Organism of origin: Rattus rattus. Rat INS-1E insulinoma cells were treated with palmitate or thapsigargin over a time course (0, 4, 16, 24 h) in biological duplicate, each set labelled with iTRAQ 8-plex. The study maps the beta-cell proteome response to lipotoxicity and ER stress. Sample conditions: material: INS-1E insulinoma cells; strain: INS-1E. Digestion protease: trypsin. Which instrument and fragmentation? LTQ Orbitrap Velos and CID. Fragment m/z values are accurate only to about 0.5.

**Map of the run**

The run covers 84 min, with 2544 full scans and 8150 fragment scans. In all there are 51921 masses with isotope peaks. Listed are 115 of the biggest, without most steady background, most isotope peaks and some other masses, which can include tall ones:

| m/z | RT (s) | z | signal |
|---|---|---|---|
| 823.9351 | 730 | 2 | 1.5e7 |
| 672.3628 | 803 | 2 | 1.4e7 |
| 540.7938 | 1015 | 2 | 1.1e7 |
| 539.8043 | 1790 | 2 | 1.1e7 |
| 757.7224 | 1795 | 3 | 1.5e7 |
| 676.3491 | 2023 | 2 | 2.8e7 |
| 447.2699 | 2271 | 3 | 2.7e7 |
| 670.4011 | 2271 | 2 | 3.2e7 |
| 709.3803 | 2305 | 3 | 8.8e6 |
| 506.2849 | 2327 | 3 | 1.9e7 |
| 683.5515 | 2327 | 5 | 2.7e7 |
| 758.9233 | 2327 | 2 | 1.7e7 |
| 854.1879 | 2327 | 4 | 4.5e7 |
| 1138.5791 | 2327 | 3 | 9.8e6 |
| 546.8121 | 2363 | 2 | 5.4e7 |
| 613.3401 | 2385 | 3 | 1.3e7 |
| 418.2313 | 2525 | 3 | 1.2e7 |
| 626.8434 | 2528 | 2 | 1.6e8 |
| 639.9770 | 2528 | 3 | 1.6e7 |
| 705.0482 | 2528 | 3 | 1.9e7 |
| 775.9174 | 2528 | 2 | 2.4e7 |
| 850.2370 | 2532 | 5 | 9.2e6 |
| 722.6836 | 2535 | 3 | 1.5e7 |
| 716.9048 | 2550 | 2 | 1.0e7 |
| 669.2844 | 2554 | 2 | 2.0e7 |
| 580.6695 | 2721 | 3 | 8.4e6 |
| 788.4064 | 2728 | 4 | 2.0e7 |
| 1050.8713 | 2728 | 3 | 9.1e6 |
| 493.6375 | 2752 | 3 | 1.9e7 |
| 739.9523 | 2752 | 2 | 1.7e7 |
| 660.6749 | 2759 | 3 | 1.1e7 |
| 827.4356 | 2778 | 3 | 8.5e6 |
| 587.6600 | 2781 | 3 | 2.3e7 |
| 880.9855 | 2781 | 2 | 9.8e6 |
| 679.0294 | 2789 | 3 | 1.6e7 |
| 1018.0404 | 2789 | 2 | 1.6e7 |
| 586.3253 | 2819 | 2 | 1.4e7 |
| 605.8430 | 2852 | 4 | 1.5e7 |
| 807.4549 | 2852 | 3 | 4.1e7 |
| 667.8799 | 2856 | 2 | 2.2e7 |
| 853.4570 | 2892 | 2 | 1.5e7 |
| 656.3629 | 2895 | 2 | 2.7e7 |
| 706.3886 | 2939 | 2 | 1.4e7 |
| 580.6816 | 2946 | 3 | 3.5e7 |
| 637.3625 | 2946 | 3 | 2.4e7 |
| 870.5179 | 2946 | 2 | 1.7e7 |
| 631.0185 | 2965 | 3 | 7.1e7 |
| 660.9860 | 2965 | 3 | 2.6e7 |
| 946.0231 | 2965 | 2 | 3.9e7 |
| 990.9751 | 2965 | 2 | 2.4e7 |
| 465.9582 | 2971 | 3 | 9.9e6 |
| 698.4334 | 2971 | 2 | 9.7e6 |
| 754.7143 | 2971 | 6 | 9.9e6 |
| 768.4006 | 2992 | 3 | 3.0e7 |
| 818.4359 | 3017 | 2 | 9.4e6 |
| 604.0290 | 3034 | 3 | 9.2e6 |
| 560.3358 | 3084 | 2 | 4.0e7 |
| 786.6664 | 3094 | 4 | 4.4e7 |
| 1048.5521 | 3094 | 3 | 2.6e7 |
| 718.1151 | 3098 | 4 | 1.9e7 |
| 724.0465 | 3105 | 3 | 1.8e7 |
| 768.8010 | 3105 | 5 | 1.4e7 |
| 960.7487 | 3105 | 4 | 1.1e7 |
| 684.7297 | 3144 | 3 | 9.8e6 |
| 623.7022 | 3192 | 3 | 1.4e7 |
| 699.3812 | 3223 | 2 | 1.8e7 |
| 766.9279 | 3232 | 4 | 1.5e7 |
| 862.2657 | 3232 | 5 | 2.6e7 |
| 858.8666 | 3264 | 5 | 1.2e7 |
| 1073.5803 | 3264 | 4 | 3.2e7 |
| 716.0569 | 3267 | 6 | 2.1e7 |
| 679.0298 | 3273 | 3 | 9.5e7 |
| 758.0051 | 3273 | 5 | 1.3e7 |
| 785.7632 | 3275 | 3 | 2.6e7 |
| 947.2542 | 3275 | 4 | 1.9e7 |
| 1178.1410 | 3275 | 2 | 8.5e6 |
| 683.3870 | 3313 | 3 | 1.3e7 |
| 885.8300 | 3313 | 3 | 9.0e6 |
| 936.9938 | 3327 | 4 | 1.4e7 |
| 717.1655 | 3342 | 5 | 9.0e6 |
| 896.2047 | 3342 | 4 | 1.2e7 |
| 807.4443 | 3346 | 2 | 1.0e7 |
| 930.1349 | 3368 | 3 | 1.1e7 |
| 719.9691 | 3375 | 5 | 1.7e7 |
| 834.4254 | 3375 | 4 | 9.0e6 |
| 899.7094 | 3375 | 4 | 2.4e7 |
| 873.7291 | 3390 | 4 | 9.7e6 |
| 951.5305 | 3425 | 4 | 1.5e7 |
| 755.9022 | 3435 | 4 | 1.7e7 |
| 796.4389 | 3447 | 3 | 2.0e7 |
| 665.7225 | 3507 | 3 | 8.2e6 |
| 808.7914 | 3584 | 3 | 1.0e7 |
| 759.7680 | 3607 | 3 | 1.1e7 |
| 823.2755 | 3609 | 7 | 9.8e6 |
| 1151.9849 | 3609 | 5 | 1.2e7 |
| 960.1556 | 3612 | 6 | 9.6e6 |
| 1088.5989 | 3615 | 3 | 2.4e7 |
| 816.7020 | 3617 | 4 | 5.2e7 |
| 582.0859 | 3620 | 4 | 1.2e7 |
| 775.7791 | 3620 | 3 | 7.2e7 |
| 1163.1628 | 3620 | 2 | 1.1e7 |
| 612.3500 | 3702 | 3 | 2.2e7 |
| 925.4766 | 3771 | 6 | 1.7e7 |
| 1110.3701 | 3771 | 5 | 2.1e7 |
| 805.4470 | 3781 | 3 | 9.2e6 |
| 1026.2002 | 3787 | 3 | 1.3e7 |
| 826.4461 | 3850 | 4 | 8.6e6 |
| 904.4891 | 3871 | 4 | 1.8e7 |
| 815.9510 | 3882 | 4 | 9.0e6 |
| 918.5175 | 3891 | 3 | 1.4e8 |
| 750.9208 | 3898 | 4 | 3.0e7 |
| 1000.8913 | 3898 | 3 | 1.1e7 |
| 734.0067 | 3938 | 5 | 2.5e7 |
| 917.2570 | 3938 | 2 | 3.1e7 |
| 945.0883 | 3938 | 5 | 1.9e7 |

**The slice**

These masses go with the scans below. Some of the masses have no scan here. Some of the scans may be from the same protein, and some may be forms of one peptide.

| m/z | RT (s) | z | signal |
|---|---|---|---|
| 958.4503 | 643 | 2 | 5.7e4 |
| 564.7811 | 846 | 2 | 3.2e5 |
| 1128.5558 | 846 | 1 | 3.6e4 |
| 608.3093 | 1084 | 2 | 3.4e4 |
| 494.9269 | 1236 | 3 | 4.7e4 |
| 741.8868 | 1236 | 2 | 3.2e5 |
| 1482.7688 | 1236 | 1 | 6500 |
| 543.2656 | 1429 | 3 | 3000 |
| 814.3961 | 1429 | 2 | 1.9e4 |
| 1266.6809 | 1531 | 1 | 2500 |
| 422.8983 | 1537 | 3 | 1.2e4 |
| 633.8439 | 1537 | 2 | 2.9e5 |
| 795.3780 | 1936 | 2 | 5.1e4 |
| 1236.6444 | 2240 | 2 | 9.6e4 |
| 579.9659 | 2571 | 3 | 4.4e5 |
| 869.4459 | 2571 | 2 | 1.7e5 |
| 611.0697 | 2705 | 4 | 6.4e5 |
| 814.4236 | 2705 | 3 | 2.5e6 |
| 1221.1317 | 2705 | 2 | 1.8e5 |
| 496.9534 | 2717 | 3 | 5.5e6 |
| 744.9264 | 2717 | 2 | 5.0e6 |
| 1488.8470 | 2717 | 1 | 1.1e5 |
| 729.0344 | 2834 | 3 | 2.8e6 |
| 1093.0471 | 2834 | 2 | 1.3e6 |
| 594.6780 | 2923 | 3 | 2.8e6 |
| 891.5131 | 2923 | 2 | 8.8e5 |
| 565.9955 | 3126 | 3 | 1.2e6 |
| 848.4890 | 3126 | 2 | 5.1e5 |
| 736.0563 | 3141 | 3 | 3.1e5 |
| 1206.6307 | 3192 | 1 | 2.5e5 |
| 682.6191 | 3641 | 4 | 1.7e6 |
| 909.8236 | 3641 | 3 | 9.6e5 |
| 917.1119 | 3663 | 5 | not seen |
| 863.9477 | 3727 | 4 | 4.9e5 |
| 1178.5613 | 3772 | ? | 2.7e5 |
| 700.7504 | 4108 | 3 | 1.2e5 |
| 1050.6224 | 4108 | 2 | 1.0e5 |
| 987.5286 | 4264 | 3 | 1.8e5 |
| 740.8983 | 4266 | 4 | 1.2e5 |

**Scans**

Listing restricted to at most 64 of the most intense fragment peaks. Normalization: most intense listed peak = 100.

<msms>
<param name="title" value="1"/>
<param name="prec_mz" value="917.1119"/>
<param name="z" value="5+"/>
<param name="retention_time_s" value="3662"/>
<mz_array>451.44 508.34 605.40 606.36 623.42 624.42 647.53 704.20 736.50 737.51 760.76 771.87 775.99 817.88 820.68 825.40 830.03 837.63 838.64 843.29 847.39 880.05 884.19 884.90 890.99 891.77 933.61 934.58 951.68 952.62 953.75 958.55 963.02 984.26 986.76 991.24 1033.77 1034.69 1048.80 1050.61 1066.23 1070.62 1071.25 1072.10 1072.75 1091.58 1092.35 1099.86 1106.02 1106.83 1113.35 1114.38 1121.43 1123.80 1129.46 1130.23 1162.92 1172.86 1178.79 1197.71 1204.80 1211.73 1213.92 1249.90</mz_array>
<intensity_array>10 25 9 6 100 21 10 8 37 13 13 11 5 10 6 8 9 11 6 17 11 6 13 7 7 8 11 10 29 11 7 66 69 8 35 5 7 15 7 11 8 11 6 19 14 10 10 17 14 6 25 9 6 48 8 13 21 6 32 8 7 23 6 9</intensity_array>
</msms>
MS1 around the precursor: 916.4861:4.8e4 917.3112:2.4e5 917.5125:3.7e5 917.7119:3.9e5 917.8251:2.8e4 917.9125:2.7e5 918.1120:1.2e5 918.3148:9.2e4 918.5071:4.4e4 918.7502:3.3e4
Peak labels:
ion	m/z
y1	451.44
y2	508.34
y14++	1072.75
b5	1178.79
b6++	647.53
b7++	704.20
b8++	760.76
b10++	890.99
b12++	984.26
b13++	1048.80
b14++	1113.35
b15++	1162.92
y3-NH3	605.40
y6-NH3	933.61
First choice: (itraq8)-EK(itraq8)VNVDIINFGEEEVNTEK(itraq8)LTAFVNTLNGK(itraq8)
ID confidence: firm

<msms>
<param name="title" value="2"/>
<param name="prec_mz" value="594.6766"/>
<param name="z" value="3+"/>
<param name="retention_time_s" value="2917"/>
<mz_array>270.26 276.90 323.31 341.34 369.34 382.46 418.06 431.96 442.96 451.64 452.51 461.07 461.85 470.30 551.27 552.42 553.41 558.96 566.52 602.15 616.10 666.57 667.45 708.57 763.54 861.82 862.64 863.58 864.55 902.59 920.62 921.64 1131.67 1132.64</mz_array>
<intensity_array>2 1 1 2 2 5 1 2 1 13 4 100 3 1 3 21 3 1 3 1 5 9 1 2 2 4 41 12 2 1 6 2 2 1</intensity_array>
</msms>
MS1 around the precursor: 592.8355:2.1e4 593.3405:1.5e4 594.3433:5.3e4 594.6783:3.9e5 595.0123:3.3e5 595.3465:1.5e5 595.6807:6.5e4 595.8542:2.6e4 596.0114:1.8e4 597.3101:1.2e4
Peak labels:
ion	m/z
y2	552.42
y4	708.57
y6	920.62
y6++	461.07
b4	763.54
b4++	382.46
b5	862.64
b8	1131.67
b8++	566.52
b9++	616.10
y1 or y6-H2O++	451.64
b3 or b10++	666.57
y2 isotope	553.41
b5 isotope	863.58
y6 isotope	921.64
b8 isotope	1132.64
First choice: (itraq8)-VFDPVPDGVTK(itraq8)
ID confidence: firm

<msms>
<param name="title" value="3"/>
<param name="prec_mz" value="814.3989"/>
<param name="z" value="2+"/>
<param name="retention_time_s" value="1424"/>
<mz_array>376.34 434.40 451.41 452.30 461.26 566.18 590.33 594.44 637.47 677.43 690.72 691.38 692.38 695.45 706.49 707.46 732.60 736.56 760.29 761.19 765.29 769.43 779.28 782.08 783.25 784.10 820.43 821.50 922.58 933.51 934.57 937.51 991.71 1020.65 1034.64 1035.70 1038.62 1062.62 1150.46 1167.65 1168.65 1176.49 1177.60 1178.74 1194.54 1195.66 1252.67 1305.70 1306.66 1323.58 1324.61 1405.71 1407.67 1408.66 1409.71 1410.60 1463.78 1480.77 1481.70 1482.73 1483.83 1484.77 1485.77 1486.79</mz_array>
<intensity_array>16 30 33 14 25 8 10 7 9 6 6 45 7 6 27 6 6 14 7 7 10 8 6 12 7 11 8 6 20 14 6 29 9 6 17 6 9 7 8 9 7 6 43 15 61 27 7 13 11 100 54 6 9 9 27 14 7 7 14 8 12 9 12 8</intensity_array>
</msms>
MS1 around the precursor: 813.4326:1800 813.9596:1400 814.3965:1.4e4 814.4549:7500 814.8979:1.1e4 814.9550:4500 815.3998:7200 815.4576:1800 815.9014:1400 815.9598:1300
Peak labels:
ion	m/z
y4	461.26
y5	590.33
y6	691.38
y7	820.43
y8	933.51
y9	1034.64
y10	1194.54
b1	434.40
b2	594.44
b3	695.45
b5	937.51
b6	1038.62
b7	1167.65
y10-H2O	1176.49
y10-NH3	1177.60
b3-H2O	677.43
b6-H2O	1020.65
a2	566.18
y6 isotope	692.38
y8 isotope	934.57
y9 isotope	1035.70
b7 isotope	1168.65
y10-NH3 isotope	1178.74
y10 isotope	1195.66
First choice: (itraq8)-EC(cam)TLETEGQTR
ID confidence: firm

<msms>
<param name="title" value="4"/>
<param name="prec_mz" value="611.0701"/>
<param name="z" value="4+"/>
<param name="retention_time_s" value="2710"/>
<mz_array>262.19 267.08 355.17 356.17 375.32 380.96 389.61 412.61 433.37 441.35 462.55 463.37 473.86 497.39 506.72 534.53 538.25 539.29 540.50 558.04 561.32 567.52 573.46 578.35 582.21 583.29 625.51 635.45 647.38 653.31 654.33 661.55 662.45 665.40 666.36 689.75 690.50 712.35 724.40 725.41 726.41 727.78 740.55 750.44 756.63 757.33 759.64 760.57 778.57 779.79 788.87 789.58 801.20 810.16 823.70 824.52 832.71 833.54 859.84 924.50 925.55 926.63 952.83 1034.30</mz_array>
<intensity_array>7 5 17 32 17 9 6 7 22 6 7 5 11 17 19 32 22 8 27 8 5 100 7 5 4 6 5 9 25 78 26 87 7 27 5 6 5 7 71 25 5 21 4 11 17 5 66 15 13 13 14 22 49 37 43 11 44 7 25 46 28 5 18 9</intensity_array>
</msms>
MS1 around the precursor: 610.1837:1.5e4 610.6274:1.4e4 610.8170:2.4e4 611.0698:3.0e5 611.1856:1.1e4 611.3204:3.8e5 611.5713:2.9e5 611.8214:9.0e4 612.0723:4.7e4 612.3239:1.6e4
Peak labels:
ion	m/z
y2	262.19
y3	375.32
y4	538.25
y5	653.31
y6	724.40
y8	924.50
y14++	788.87
y15++	832.71
b3	578.35
b4	665.40
b5	778.57
b6++	433.37
b10++	661.55
b12++	759.64
b13++	810.16
b14++	859.84
b17++	1034.30
b4-H2O	647.38
a5 or b12-H2O++	750.44
y4 isotope	539.29
y5 isotope	654.33
b4 isotope	666.36
y6 isotope	725.41
y8 isotope	925.55
First choice: (itraq8)-TDGSISGDRQPVTVADYISR
ID confidence: firm

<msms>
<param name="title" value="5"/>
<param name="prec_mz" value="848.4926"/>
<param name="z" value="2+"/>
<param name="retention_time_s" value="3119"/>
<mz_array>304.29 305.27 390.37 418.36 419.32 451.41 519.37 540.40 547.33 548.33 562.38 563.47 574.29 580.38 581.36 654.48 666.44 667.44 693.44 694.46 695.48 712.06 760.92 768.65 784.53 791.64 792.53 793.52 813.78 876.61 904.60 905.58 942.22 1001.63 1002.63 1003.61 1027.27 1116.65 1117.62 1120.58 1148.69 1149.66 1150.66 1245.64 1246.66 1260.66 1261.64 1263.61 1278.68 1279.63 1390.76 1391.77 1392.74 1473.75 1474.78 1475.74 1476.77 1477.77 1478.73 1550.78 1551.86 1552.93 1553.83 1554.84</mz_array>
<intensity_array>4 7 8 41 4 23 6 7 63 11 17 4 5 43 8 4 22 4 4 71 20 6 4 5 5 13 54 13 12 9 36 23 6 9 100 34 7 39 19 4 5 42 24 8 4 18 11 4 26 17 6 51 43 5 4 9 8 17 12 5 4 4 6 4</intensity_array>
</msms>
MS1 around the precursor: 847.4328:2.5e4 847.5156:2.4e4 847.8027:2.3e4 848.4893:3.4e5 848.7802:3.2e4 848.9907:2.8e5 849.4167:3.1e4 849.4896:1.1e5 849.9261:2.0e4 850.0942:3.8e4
Peak labels:
ion	m/z
y1	451.41
y2	580.38
y3	695.48
y4	792.53
y5	905.58
y6	1002.63
y7	1149.66
y8	1278.68
b1	418.36
b2	547.33
b3	694.46
b4	791.64
b5	904.60
b6	1001.63
b7	1116.65
b8	1245.64
y2-H2O	562.38
y8-H2O	1260.66
a1	390.37
a2	519.37
a3	666.44
a5	876.61
b1 isotope	419.32
b2 isotope	548.33
y2 isotope	581.36
y4 isotope	793.52
y6 isotope	1003.61
b7 isotope	1117.62
y7 isotope	1150.66
b8 isotope	1246.66
y8-H2O isotope	1261.64
y8 isotope	1279.63
First choice: (itraq8)-IEFPLPDEK(itraq8)
ID confidence: firm

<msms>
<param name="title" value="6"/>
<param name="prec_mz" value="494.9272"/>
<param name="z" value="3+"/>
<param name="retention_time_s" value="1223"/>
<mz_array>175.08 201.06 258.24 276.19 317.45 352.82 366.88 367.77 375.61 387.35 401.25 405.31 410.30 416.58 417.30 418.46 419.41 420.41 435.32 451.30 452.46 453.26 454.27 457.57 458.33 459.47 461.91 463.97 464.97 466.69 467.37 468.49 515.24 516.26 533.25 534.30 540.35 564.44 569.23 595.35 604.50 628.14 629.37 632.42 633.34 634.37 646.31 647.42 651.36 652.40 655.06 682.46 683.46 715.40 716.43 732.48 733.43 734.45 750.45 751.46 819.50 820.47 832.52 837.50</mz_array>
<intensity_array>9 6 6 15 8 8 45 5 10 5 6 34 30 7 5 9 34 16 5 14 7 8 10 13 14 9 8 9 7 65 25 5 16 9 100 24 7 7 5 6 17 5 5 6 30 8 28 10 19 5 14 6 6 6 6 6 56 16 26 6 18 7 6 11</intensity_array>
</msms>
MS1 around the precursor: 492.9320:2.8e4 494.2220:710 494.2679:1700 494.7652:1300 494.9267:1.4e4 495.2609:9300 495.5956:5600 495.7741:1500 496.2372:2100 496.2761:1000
Peak labels:
ion	m/z
y1	175.08
y2	276.19
y3	405.31
y4	533.25
y5	646.31
y6	733.43
y7	832.52
b3	564.44
b4	651.36
b5	750.45
b5++	375.61
b6	837.50
b6++	419.41
b9++	604.50
b10++	655.06
y2-H2O	258.24
y4-H2O	515.24
y5-NH3	629.37
y6-H2O	715.40
y6-NH3	716.43
y8-H2O++	451.30
b4-H2O	633.34
b5-H2O++	366.88
b6-H2O	819.50
b6-H2O++	410.30
b9-H2O++	595.35
y4 isotope	534.30
b4-H2O isotope	634.37
y5 isotope	647.42
b4 isotope	652.40
y6 isotope	734.45
b5 isotope	751.46
b6-H2O isotope	820.47
First choice: (itraq8)-DSGSVSLQETR
ID confidence: firm

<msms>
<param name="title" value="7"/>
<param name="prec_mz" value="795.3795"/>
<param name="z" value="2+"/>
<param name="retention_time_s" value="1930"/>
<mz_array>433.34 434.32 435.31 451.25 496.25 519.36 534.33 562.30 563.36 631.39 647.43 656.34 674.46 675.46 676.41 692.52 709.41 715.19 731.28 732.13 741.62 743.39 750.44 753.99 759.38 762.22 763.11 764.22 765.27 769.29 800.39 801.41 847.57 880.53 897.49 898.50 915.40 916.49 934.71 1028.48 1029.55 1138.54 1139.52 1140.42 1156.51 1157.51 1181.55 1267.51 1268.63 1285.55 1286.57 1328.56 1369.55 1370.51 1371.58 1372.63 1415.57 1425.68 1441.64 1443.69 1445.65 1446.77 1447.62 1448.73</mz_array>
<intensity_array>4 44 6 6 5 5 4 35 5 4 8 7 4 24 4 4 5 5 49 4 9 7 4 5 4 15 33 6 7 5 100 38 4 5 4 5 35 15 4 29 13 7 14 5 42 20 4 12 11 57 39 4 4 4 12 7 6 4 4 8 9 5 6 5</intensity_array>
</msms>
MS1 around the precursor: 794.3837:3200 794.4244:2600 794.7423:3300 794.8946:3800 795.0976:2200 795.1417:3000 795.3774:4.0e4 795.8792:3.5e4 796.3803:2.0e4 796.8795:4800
Peak labels:
ion	m/z
y4	496.25
y5	656.34
y6	743.39
y7	800.39
y8	915.40
y9	1028.48
y10	1156.51
b1	434.32
b2	562.30
b3	675.46
b5	847.57
b8	1181.55
b9	1328.56
b10	1415.57
y10-H2O	1138.54
y10-NH3	1139.52
a2	534.33
a3	647.43
b1 isotope	435.31
b2 isotope	563.36
b3 isotope	676.41
y7 isotope	801.41
y9 isotope	1029.55
y10-NH3 isotope	1140.42
y10 isotope	1157.51
First choice: (itraq8)-EQLDGSC(cam)SFSR
ID confidence: firm

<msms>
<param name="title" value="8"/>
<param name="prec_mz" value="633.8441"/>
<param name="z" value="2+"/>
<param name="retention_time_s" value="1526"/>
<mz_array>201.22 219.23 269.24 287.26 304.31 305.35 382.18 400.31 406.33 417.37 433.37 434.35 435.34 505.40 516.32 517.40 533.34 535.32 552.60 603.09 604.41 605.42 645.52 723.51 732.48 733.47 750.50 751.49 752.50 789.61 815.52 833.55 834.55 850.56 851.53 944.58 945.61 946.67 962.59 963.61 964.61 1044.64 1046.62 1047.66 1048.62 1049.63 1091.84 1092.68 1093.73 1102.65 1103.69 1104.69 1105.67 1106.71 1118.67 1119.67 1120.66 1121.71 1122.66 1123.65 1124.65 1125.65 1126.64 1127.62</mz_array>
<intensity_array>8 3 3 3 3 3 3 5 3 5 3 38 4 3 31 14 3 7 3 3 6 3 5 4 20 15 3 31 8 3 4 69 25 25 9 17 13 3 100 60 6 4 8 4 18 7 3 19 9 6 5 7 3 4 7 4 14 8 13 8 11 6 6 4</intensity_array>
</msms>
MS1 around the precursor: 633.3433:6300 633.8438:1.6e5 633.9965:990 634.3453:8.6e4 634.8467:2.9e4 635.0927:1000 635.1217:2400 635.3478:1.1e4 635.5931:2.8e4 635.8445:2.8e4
Peak labels:
ion	m/z
y2	304.31
y3	417.37
y4	516.32
y5	645.52
y6	732.48
y7	833.55
b1	434.35
b2	535.32
b4	751.49
b5	850.56
b7	1092.68
y2-NH3	287.26
y3-NH3	400.31
y7-H2O	815.52
b3-H2O	604.41
a1	406.33
a4	723.51
b1 isotope	435.34
b4 isotope	752.50
y7 isotope	834.55
b5 isotope	851.53
b7 isotope	1093.73
First choice: (itraq8)-ETSEVLER
ID confidence: firm

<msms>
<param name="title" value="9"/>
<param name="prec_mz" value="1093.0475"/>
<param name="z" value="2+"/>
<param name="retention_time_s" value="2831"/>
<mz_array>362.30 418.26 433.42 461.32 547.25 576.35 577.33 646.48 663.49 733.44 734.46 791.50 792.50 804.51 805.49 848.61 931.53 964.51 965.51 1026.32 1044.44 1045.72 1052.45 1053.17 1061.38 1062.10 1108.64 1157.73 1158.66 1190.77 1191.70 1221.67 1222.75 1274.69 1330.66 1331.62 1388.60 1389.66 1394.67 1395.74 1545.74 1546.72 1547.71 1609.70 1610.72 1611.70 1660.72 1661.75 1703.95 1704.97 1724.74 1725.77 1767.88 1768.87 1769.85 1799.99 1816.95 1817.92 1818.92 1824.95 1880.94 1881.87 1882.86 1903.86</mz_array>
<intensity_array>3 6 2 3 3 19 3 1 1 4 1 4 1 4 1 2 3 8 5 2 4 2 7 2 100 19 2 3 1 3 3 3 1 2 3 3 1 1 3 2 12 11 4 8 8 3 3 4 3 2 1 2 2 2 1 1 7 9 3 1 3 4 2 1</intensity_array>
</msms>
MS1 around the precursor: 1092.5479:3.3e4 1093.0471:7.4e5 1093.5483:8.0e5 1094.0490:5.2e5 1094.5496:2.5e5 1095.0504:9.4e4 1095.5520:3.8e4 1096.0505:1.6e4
Peak labels:
ion	m/z
y4	418.26
y5	547.25
y7	733.44
y8	804.51
y9	964.51
y11	1190.77
y13	1394.67
y15	1609.70
b1	362.30
b2	461.32
b3	576.35
b5	791.50
b8	1108.64
b9	1221.67
b14	1767.88
b15	1824.95
a2	433.42
b3 isotope	577.33
y7 isotope	734.46
b5 isotope	792.50
y8 isotope	805.49
y9 isotope	965.51
b9 isotope	1222.75
y13 isotope	1395.74
y15 isotope	1610.72
b14 isotope	1768.87
First choice: (itraq8)-GVDSQGM(ox)LLC(cam)ASVEGVSR
ID confidence: firm

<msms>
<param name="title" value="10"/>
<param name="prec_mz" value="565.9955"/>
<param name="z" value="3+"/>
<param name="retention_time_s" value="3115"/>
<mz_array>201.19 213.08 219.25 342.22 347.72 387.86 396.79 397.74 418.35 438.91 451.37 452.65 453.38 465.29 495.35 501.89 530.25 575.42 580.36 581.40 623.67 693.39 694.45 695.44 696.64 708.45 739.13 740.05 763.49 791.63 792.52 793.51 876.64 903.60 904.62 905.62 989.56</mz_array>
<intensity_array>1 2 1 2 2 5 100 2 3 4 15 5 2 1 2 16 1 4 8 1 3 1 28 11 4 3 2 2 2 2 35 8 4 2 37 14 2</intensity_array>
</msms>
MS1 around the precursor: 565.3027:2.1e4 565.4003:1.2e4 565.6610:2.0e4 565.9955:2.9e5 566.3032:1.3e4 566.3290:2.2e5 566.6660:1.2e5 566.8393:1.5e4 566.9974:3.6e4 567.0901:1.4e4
The same neutral mass as scan 5, in a different charge state and at about the same time. The peaks in common include that scan's b1, b3, b4, b5, y1, y2, y3 and y4.
Peak labels:
ion	m/z
y1	451.37
y2	580.36
y3	695.44
y4	792.52
y7++	575.42
b1	418.35
b3	694.45
b4	791.63
b5	904.62
b8++	623.67
y2 isotope	581.40
y4 isotope	793.51
First choice: (itraq8)-IEFPLPDEK(itraq8)
ID confidence: firm

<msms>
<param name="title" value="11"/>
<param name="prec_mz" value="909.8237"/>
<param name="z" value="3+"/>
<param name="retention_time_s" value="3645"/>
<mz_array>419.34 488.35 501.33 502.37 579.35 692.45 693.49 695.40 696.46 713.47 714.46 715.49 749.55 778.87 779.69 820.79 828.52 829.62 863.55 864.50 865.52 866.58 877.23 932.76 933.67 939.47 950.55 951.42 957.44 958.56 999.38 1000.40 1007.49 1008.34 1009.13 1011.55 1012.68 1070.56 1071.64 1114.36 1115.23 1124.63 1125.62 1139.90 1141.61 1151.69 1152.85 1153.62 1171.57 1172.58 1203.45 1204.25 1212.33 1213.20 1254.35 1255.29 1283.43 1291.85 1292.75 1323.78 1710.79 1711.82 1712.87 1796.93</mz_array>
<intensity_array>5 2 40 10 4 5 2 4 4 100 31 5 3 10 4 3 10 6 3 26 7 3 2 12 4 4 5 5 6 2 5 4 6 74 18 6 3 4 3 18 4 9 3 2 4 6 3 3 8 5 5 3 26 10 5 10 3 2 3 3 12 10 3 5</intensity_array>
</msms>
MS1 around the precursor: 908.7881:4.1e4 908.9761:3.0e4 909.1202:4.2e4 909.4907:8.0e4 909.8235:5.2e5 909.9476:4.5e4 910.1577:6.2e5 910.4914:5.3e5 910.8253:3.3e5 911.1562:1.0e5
Peak labels:
ion	m/z
y4	501.33
y6	713.47
y7	828.52
y8	957.44
y9	1070.56
y10	1171.57
y13++	932.76
b1	419.34
b2	579.35
b3	692.45
b4	749.55
b5	864.50
b6	1011.55
b7	1124.63
b8++	778.87
b11++	950.55
b12++	1008.34
b14++	1114.36
y6-H2O	695.40
y8-H2O	939.47
y4 isotope	502.37
b3 isotope	693.49
y6 isotope	714.46
b5 isotope	865.52
y8 isotope	958.56
b6 isotope	1012.68
y9 isotope	1071.64
b7 isotope	1125.62
y10 isotope	1172.58
First choice: (itraq8)-NC(cam)IGDFLK(itraq8)TLEDPDLNVR
ID confidence: firm

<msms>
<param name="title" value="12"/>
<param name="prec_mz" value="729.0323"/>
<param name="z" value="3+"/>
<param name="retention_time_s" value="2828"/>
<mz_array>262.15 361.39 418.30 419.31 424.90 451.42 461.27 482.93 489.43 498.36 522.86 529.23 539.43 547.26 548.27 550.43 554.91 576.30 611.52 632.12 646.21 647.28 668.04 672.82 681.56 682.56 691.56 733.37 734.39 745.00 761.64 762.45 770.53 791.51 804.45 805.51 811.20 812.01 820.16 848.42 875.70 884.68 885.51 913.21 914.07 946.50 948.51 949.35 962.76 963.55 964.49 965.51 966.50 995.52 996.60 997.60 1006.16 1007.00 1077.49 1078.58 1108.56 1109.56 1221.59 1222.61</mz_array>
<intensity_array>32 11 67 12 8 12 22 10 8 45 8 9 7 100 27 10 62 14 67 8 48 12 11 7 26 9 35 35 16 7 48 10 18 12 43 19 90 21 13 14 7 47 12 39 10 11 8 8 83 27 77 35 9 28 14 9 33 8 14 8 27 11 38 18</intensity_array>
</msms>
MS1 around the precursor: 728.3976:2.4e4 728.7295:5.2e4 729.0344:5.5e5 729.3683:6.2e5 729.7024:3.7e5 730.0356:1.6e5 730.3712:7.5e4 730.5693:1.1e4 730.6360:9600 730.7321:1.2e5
Same neutral mass as scan 9, in a different charge state and at about the same time. The peaks in common include scan 9's b5, b8, b9, y4, y5, y7, y8 and y9.
Peak labels:
ion	m/z
y2	262.15
y4	418.30
y5	547.26
y6	646.21
y7	733.37
y8	804.45
y9	964.49
y9++	482.93
y10	1077.49
y10++	539.43
b2	461.27
b3	576.30
b5	791.51
b6	848.42
b6++	424.90
b7	995.52
b8	1108.56
b9	1221.59
b9++	611.52
b10++	691.56
b12++	770.53
b13++	820.16
b14++	884.68
b15++	913.21
b16++	962.76
b17++	1006.16
y5-H2O	529.23
b13-H2O++	811.20
b14-H2O++	875.70
y14++ or b12-H2O++	761.64
y4 isotope	419.31
y5 isotope	548.27
y6 isotope	647.28
y7 isotope	734.39
y9 isotope	965.51
b7 isotope	996.60
y10 isotope	1078.58
b8 isotope	1109.56
b9 isotope	1222.61
First choice: (itraq8)-GVDSQGM(ox)LLC(cam)ASVEGVSR
ID confidence: firm

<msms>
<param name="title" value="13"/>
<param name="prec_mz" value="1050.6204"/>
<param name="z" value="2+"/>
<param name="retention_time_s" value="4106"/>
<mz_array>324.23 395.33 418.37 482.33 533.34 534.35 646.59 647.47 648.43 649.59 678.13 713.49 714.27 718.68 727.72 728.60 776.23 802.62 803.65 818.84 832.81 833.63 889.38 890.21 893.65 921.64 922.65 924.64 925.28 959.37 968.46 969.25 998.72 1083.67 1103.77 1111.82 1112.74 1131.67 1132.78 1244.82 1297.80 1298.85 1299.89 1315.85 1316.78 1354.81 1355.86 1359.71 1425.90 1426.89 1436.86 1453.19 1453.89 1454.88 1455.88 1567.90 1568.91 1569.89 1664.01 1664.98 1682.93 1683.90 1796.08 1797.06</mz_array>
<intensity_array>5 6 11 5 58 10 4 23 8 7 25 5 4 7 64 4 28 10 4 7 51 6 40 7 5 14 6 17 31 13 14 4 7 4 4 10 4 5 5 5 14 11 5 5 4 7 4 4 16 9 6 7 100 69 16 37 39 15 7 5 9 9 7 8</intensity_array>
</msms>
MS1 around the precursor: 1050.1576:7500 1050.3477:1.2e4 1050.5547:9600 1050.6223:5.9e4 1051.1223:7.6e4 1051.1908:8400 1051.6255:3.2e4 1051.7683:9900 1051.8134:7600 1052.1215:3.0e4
Peak labels:
ion	m/z
y3	324.23
y6	647.47
y14	1454.88
y15	1567.90
y16	1682.93
b1	418.37
b2	533.34
b3	646.59
b4	802.62
b6	998.72
b7	1111.82
b9	1297.80
b10	1354.81
b10++	678.13
b11	1453.89
b13	1664.01
b13++	832.81
b14++	889.38
b15++	924.64
b16++	968.46
a7	1083.67
a11	1425.90
b11++ or y14++	727.72
b2 isotope	534.35
y6 isotope	648.43
b7 isotope	1112.74
b10 isotope	1355.86
y14 isotope	1455.88
y15 isotope	1568.91
y16 isotope	1683.90
First choice: (itraq8)-IDLRPVLGEGVPILASF
ID confidence: firm

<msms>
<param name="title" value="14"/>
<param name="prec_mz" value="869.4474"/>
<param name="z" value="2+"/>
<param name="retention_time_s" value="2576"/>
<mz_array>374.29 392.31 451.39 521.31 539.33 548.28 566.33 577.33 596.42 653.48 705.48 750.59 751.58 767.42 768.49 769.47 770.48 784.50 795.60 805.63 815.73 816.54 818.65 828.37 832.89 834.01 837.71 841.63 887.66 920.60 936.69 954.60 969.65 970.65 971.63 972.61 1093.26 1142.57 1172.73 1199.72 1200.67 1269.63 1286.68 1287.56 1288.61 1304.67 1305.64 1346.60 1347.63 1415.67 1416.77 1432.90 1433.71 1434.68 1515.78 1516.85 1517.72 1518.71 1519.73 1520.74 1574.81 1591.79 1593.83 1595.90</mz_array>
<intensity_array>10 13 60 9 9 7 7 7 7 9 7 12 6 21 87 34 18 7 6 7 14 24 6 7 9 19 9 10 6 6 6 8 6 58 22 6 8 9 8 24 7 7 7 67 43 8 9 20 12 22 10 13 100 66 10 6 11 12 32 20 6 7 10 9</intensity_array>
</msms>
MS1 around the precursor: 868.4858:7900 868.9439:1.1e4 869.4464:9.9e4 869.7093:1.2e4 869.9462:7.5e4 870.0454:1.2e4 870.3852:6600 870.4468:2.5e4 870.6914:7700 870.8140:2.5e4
Peak labels:
ion	m/z
y1	451.39
y2	566.33
y3	784.50
y5	970.65
y7	1142.57
y8	1199.72
y9	1346.60
b1	392.31
b2	539.33
b3	596.42
b4	653.48
b5	768.49
b7	954.60
b8	1172.73
b9	1287.56
y2-H2O	548.28
y3-NH3	767.42
b2-H2O	521.31
b5-H2O	750.59
b7-H2O	936.69
b9-H2O	1269.63
b5-H2O isotope	751.58
b5 isotope	769.47
y5 isotope	971.63
y8 isotope	1200.67
b9 isotope	1288.61
y9 isotope	1347.63
First choice: (itraq8)-SFGGDVSW(diox)DK(itraq8)
ID confidence: good

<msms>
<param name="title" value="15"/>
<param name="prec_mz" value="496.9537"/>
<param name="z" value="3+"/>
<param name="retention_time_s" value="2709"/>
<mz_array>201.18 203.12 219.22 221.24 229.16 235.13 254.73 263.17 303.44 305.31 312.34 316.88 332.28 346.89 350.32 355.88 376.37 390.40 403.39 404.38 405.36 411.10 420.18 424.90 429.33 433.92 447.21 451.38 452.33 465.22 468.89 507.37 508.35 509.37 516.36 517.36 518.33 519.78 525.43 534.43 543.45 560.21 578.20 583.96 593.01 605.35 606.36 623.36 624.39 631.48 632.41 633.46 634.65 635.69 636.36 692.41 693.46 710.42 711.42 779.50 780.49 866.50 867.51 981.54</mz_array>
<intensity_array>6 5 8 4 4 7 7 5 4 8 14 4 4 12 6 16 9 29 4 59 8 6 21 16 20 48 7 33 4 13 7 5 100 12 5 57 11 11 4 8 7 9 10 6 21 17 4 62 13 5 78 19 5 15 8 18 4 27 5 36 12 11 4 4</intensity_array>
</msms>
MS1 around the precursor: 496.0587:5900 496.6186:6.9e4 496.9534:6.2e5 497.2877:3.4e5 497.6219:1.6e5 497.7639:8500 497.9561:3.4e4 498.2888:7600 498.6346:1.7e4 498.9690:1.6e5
Peak labels:
ion	m/z
y1	451.38
y2	508.35
y2++	254.73
y3	623.36
y3++	312.34
y4	710.42
y4++	355.88
y5++	429.33
y7++	543.45
b1	404.38
b2	517.36
b3	632.41
b4	779.50
b4++	390.40
b5	866.50
b5++	433.92
b6	981.54
b7++	519.78
y3-H2O	605.35
y4-H2O	692.41
y4-H2O++	346.89
b5-H2O++	424.90
a1	376.37
b1 isotope	405.36
y1 isotope	452.33
y2 isotope	509.37
b2 isotope	518.33
y3 isotope	624.39
b3 isotope	633.46
y4-H2O isotope	693.46
y4 isotope	711.42
b4 isotope	780.49
b5 isotope	867.51
First choice: (itraq8)-VIDFSDGK(itraq8)
ID confidence: firm

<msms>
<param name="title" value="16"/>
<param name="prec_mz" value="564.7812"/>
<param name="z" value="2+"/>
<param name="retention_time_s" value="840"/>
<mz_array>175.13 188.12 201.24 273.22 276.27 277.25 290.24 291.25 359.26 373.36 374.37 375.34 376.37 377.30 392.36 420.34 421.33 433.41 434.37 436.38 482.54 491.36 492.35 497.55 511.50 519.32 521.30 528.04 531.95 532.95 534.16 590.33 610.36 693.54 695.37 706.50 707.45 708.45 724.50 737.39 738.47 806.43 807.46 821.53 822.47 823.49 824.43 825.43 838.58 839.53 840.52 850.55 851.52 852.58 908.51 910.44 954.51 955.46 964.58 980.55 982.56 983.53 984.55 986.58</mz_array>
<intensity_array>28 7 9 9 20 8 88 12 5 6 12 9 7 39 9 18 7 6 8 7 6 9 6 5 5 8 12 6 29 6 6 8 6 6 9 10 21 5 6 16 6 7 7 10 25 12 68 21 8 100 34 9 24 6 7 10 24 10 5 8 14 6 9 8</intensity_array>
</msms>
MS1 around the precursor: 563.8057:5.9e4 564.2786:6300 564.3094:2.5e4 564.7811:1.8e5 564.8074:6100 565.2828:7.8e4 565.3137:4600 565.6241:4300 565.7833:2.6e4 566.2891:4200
Peak labels:
ion	m/z
y1	175.13
y2	290.24
y4	519.32
y5	590.33
y6	737.39
b1	392.36
b3	610.36
b4	724.50
b5	839.53
b6	954.51
y2-NH3	273.22
b2-H2O	521.30
b4-H2O	706.50
b4-NH3	707.45
b5-H2O	821.53
b5-NH3	822.47
a2	511.50
b4-NH3 isotope	708.45
y6 isotope	738.47
b5-NH3 isotope	823.49
b5 isotope	840.52
b6 isotope	955.46
First choice: (itraq8)-SFANDDR
ID confidence: firm

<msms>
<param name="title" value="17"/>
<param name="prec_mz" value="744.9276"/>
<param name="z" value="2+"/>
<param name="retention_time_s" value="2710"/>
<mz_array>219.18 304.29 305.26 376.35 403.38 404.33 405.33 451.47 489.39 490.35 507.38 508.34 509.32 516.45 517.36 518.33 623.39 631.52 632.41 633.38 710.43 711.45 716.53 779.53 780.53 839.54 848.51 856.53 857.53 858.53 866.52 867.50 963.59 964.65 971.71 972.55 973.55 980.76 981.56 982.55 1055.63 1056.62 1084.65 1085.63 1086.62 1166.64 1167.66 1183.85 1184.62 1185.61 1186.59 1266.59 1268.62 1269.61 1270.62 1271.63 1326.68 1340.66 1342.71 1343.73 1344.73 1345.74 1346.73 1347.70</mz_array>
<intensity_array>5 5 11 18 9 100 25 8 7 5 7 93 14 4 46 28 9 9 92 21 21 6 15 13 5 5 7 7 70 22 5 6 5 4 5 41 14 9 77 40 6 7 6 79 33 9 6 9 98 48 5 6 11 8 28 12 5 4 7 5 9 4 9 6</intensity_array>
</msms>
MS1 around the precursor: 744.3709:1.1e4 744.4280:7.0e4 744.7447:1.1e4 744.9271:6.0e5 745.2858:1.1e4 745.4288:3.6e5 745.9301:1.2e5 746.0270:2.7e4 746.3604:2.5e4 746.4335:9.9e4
Same neutral mass as scan 15, at another charge and at about the same time. Shared peaks include that scan's b3, b4, b5, b6, y1, y2, y3 and y4.
Peak labels:
ion	m/z
y1	451.47
y2	508.34
y3	623.39
y4	710.43
y5	857.53
y6	972.55
y7	1085.63
b1	404.33
b2	517.36
b3	632.41
b4	779.53
b5	866.52
b6	981.56
y5-H2O	839.54
b5-H2O	848.51
b6-H2O	963.59
a1	376.35
a2	489.39
b1 isotope	405.33
y2 isotope	509.32
b3 isotope	633.38
y4 isotope	711.45
b4 isotope	780.53
y5 isotope	858.53
y6 isotope	973.55
b6 isotope	982.55
y7 isotope	1086.62
First choice: (itraq8)-VIDFSDGK(itraq8)
ID confidence: firm

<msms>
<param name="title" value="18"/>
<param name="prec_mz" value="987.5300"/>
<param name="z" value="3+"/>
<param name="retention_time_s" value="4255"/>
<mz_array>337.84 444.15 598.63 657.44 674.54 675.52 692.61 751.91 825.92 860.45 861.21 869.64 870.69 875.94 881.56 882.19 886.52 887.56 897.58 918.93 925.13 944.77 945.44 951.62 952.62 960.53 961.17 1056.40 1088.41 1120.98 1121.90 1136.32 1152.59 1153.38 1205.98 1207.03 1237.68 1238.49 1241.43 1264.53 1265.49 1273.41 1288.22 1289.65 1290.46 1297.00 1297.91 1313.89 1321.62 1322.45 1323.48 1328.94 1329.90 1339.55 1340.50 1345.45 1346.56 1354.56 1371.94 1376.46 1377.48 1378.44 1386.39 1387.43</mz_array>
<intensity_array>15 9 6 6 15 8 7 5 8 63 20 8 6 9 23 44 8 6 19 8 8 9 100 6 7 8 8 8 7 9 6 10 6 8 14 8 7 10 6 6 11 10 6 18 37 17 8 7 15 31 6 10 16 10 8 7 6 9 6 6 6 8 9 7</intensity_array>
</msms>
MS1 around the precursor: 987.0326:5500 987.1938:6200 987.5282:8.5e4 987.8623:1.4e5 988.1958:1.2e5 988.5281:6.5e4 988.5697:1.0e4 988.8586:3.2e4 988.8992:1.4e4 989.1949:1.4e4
Peak labels:
ion	m/z
y5	674.54
y5++	337.84
y7	886.52
y15++	1088.41
y16++	1152.59
y18++	1237.68
y19++	1273.41
y20++	1321.62
y20+++	881.56
y21++	1386.39
y3 or y7++	444.15
y5 isotope	675.52
y7 isotope	887.56
First choice: (ac)-M(ox)EPAGLEQILK(itraq8)ELLM(ox)PDTERIR
ID confidence: good

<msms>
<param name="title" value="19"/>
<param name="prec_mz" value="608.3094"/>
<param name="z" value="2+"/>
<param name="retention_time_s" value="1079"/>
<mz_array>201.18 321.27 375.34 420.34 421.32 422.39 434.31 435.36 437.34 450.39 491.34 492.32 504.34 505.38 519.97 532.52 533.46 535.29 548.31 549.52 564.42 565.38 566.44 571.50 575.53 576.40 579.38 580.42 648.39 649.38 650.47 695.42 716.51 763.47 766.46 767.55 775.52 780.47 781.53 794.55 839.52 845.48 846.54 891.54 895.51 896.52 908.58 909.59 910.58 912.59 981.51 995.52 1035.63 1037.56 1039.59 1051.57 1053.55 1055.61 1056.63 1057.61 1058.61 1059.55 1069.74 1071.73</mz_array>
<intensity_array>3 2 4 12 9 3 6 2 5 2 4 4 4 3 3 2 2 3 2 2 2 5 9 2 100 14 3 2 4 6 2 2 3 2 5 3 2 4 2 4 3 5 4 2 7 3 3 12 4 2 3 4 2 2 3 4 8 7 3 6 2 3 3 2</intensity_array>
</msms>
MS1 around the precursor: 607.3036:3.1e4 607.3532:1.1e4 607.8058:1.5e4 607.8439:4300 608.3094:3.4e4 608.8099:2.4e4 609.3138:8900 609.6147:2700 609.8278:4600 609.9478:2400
Peak labels: no ion series assigned
First choice: none found

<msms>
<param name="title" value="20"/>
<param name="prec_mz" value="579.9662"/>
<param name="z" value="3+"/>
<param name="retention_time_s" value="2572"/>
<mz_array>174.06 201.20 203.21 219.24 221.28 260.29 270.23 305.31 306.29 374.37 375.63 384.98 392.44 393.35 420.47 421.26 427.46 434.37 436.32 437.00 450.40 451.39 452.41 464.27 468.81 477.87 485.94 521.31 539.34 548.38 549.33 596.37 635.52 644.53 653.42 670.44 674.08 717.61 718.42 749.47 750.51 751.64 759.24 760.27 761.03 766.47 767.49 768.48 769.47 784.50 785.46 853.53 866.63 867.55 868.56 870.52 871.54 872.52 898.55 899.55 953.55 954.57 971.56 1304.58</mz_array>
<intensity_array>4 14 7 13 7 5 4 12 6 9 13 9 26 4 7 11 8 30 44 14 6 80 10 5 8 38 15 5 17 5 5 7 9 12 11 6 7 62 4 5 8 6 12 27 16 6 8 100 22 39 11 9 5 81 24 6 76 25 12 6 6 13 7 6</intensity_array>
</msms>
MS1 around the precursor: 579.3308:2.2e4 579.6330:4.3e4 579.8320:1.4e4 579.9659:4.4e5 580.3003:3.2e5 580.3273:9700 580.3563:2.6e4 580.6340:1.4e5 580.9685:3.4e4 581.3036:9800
Same neutral mass as scan 14, in a different charge state and at about the same time. Recurring here: scan 14's b1, b2, b3, b4, b5, b7, y1 and y3.
Peak labels:
ion	m/z
y1	451.39
y3	784.50
y4	871.54
y4++	436.32
y5++	485.94
y9++	674.08
b1	392.44
b2	539.34
b2++	270.23
b3	596.37
b4	653.42
b5	768.48
b5++	384.98
b6	867.55
b6++	434.37
b7	954.57
b7++	477.87
b9++	644.53
y2-H2O	548.38
y3-H2O	766.47
y3-NH3	767.49
y4-H2O	853.53
y5-NH3	953.55
b2-H2O	521.31
b5-H2O	750.51
b7-H2O++	468.81
b9-H2O++ or b4-H2O	635.52
b1 isotope	393.35
y1 isotope	452.41
b5 isotope	769.47
y3 isotope	785.46
b6 isotope	868.56
y4 isotope	872.52
First choice: (itraq8)-SFGGDVSW(diox)DK(itraq8)
ID confidence: good

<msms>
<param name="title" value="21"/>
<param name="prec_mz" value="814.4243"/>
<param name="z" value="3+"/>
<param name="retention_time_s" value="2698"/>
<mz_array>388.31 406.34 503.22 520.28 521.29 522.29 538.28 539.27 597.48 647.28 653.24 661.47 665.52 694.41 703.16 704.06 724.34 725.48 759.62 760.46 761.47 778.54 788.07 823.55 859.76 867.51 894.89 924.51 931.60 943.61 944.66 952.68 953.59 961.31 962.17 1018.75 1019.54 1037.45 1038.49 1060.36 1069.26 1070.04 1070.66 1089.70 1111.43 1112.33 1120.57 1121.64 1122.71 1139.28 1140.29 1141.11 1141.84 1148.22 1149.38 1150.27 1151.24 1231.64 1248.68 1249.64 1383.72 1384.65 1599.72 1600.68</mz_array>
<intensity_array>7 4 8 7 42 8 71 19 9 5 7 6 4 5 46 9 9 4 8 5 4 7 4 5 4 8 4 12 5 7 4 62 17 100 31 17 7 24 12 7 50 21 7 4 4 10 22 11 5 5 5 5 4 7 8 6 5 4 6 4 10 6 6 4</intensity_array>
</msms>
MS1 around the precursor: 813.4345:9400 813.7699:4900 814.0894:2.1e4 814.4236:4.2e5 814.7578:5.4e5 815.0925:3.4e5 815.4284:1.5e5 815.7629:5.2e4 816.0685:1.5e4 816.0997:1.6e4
The same neutral mass as scan 4, at another charge and at about the same time. The peaks in common include that scan's b5, b10++, b12++, y4, y5, y6 and y8.
Peak labels:
ion	m/z
y4	538.28
y5	653.24
y6	724.34
y8	924.51
y10	1120.57
y11	1248.68
y12++	703.16
y18++	961.31
y19++	1018.75
b1	406.34
b2	521.29
b5	778.54
b8	1037.45
b9++	597.48
b10++	661.47
b12++	759.62
b15++	894.89
b16++	952.68
y4-H2O	520.28
y11-NH3	1231.64
b2-H2O	503.22
b4-H2O	647.28
b16-H2O++	943.61
b2 isotope	522.29
y4 isotope	539.27
y6 isotope	725.48
b8 isotope	1038.49
y10 isotope	1121.64
y11 isotope	1249.64
First choice: (itraq8)-TDGSISGDRQPVTVADYISR
ID confidence: firm

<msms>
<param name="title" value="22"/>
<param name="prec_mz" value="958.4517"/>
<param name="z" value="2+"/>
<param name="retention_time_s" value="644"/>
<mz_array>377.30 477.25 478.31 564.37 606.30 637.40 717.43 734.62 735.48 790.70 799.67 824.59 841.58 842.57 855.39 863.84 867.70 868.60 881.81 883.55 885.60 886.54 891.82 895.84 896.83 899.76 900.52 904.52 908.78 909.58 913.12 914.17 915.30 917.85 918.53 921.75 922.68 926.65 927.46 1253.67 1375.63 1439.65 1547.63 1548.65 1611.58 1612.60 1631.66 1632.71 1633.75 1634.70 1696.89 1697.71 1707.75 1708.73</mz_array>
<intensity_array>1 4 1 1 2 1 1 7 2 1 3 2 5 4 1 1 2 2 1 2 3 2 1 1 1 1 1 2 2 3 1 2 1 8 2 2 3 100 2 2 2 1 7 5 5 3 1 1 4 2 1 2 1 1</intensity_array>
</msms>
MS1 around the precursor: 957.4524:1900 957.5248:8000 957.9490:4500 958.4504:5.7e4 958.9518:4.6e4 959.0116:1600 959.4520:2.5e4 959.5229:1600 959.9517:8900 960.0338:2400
Peak labels:
ion	m/z
y4	477.25
y5	606.30
y8	1253.67
y11++	799.67
y4 isotope	478.31
First choice: (ac)-M(ox)EESQSK(itraq8)QESNTR
ID confidence: good

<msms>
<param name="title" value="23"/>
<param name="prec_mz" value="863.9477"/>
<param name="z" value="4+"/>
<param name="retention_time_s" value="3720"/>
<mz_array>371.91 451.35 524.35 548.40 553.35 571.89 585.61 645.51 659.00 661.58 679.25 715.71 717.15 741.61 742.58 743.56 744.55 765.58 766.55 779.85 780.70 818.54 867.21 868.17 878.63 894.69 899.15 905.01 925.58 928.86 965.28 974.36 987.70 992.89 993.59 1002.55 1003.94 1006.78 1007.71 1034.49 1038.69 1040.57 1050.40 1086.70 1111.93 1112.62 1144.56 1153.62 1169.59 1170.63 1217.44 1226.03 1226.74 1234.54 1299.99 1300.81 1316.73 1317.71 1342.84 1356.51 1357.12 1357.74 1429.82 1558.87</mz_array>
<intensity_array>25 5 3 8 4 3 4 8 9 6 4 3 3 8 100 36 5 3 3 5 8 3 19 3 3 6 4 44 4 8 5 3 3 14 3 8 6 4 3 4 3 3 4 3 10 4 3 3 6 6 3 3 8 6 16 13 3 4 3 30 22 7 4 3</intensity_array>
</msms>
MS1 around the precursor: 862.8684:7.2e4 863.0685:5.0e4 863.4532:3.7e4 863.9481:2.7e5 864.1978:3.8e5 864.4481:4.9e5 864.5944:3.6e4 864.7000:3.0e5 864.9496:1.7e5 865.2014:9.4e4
Peak labels:
ion	m/z
y1	451.35
y2	548.40
y3	645.51
y4	742.58
y4++	371.91
y6	1002.55
b2	553.35
b7	1169.59
b8	1316.73
b8++	659.00
b9	1429.82
b10	1558.87
b15++	1111.93
b18++	1299.99
b19++	1356.51
y4 isotope	743.56
First choice: (itraq8)-TFPVQEYFLEDC(cam)IQM(ox)TQFIPPPK(itraq8)
ID confidence: firm

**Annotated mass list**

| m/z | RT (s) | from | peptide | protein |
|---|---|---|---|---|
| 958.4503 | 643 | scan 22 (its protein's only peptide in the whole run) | (ac)-M(ox)EESQSK(itraq8)QESNTR | Nlrp1a (rests on one peptide) |
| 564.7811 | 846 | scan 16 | (itraq8)-SFANDDR | Strbp |
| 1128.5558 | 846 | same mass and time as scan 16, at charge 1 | (itraq8)-SFANDDR | Strbp |
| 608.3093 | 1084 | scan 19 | no label | - |
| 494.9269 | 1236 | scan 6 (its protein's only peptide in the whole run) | (itraq8)-DSGSVSLQETR | Slk (rests on one peptide) |
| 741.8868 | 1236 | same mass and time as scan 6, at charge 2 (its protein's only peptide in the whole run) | (itraq8)-DSGSVSLQETR | Slk (rests on one peptide) |
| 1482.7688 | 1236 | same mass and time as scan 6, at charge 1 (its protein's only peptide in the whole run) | (itraq8)-DSGSVSLQETR | Slk (rests on one peptide) |
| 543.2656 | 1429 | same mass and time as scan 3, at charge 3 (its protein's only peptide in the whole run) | (itraq8)-EC(cam)TLETEGQTR | Vps8 (rests on one peptide) |
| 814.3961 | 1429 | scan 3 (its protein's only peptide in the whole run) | (itraq8)-EC(cam)TLETEGQTR | Vps8 (rests on one peptide) |
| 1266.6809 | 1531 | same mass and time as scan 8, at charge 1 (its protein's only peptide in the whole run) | (itraq8)-ETSEVLER | Phosphatase and actin regulator 4 (A6IST3) (rests on one peptide) |
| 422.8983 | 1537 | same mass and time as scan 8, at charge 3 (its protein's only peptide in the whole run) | (itraq8)-ETSEVLER | Phosphatase and actin regulator 4 (A6IST3) (rests on one peptide) |
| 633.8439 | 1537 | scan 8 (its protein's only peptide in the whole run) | (itraq8)-ETSEVLER | Phosphatase and actin regulator 4 (A6IST3) (rests on one peptide) |
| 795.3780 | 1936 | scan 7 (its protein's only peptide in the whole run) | (itraq8)-EQLDGSC(cam)SFSR | Ctif (rests on one peptide) |
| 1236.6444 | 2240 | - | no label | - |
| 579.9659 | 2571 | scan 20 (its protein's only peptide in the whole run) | (itraq8)-SFGGDVSW(diox)DK(itraq8) | Pes1 (rests on one peptide) |
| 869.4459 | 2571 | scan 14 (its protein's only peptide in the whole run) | (itraq8)-SFGGDVSW(diox)DK(itraq8) | Pes1 (rests on one peptide) |
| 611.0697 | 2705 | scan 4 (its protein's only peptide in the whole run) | (itraq8)-TDGSISGDRQPVTVADYISR | Fxr2 (rests on one peptide) |
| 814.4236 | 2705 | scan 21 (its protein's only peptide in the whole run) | (itraq8)-TDGSISGDRQPVTVADYISR | Fxr2 (rests on one peptide) |
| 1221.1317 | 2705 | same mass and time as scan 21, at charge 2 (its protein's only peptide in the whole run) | (itraq8)-TDGSISGDRQPVTVADYISR | Fxr2 (rests on one peptide) |
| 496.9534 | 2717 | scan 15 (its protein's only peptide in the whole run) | (itraq8)-VIDFSDGK(itraq8) | Ig-like domain-containing protein (A0ABK0LXE8) (rests on one peptide) |
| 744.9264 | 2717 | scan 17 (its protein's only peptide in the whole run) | (itraq8)-VIDFSDGK(itraq8) | Ig-like domain-containing protein (A0ABK0LXE8) (rests on one peptide) |
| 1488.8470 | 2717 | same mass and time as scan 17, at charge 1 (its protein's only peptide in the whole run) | (itraq8)-VIDFSDGK(itraq8) | Ig-like domain-containing protein (A0ABK0LXE8) (rests on one peptide) |
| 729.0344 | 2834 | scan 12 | (itraq8)-GVDSQGM(ox)LLC(cam)ASVEGVSR | Yars1 |
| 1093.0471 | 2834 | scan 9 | (itraq8)-GVDSQGM(ox)LLC(cam)ASVEGVSR | Yars1 |
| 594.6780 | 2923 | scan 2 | (itraq8)-VFDPVPDGVTK(itraq8) | Dhx9 |
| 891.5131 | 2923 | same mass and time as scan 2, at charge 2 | (itraq8)-VFDPVPDGVTK(itraq8) | Dhx9 |
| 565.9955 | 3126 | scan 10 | (itraq8)-IEFPLPDEK(itraq8) | Psmc1 |
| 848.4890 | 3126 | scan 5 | (itraq8)-IEFPLPDEK(itraq8) | Psmc1 |
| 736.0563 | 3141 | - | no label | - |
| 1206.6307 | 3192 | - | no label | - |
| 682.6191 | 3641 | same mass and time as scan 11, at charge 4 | (itraq8)-NC(cam)IGDFLK(itraq8)TLEDPDLNVR | Cand1 |
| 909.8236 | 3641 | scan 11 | (itraq8)-NC(cam)IGDFLK(itraq8)TLEDPDLNVR | Cand1 |
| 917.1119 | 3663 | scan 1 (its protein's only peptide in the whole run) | (itraq8)-EK(itraq8)VNVDIINFGEEEVNTEK(itraq8)LTAFVNTLNGK(itraq8) | Psmd4 (rests on one peptide) |
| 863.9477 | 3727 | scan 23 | (itraq8)-TFPVQEYFLEDC(cam)IQM(ox)TQFIPPPK(itraq8) | Dhx9 |
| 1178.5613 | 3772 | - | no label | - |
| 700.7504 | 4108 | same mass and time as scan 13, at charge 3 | (itraq8)-IDLRPVLGEGVPILASF | Cand1 |
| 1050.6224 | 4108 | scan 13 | (itraq8)-IDLRPVLGEGVPILASF | Cand1 |
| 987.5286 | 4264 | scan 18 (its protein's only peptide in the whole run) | (ac)-M(ox)EPAGLEQILK(itraq8)ELLM(ox)PDTERIR | Ipo4 (rests on one peptide) |
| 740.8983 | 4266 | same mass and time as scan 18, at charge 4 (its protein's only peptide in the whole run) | (ac)-M(ox)EPAGLEQILK(itraq8)ELLM(ox)PDTERIR | Ipo4 (rests on one peptide) |

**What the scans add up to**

- Scans 2 and 23: 2 peptides of ATP-dependent RNA helicase A (Dhx9, A0A8I6ABZ7, Rattus norvegicus). These scans cover residues 570-592 and 701-711 of its 1392 residues.
- Scans 11 and 13: 2 peptides of Cullin-associated NEDD8-dissociated protein 1 (Cand1, P97536, Rattus norvegicus). These scans cover residues 642-658 and 1006-1023 of its 1230 residues.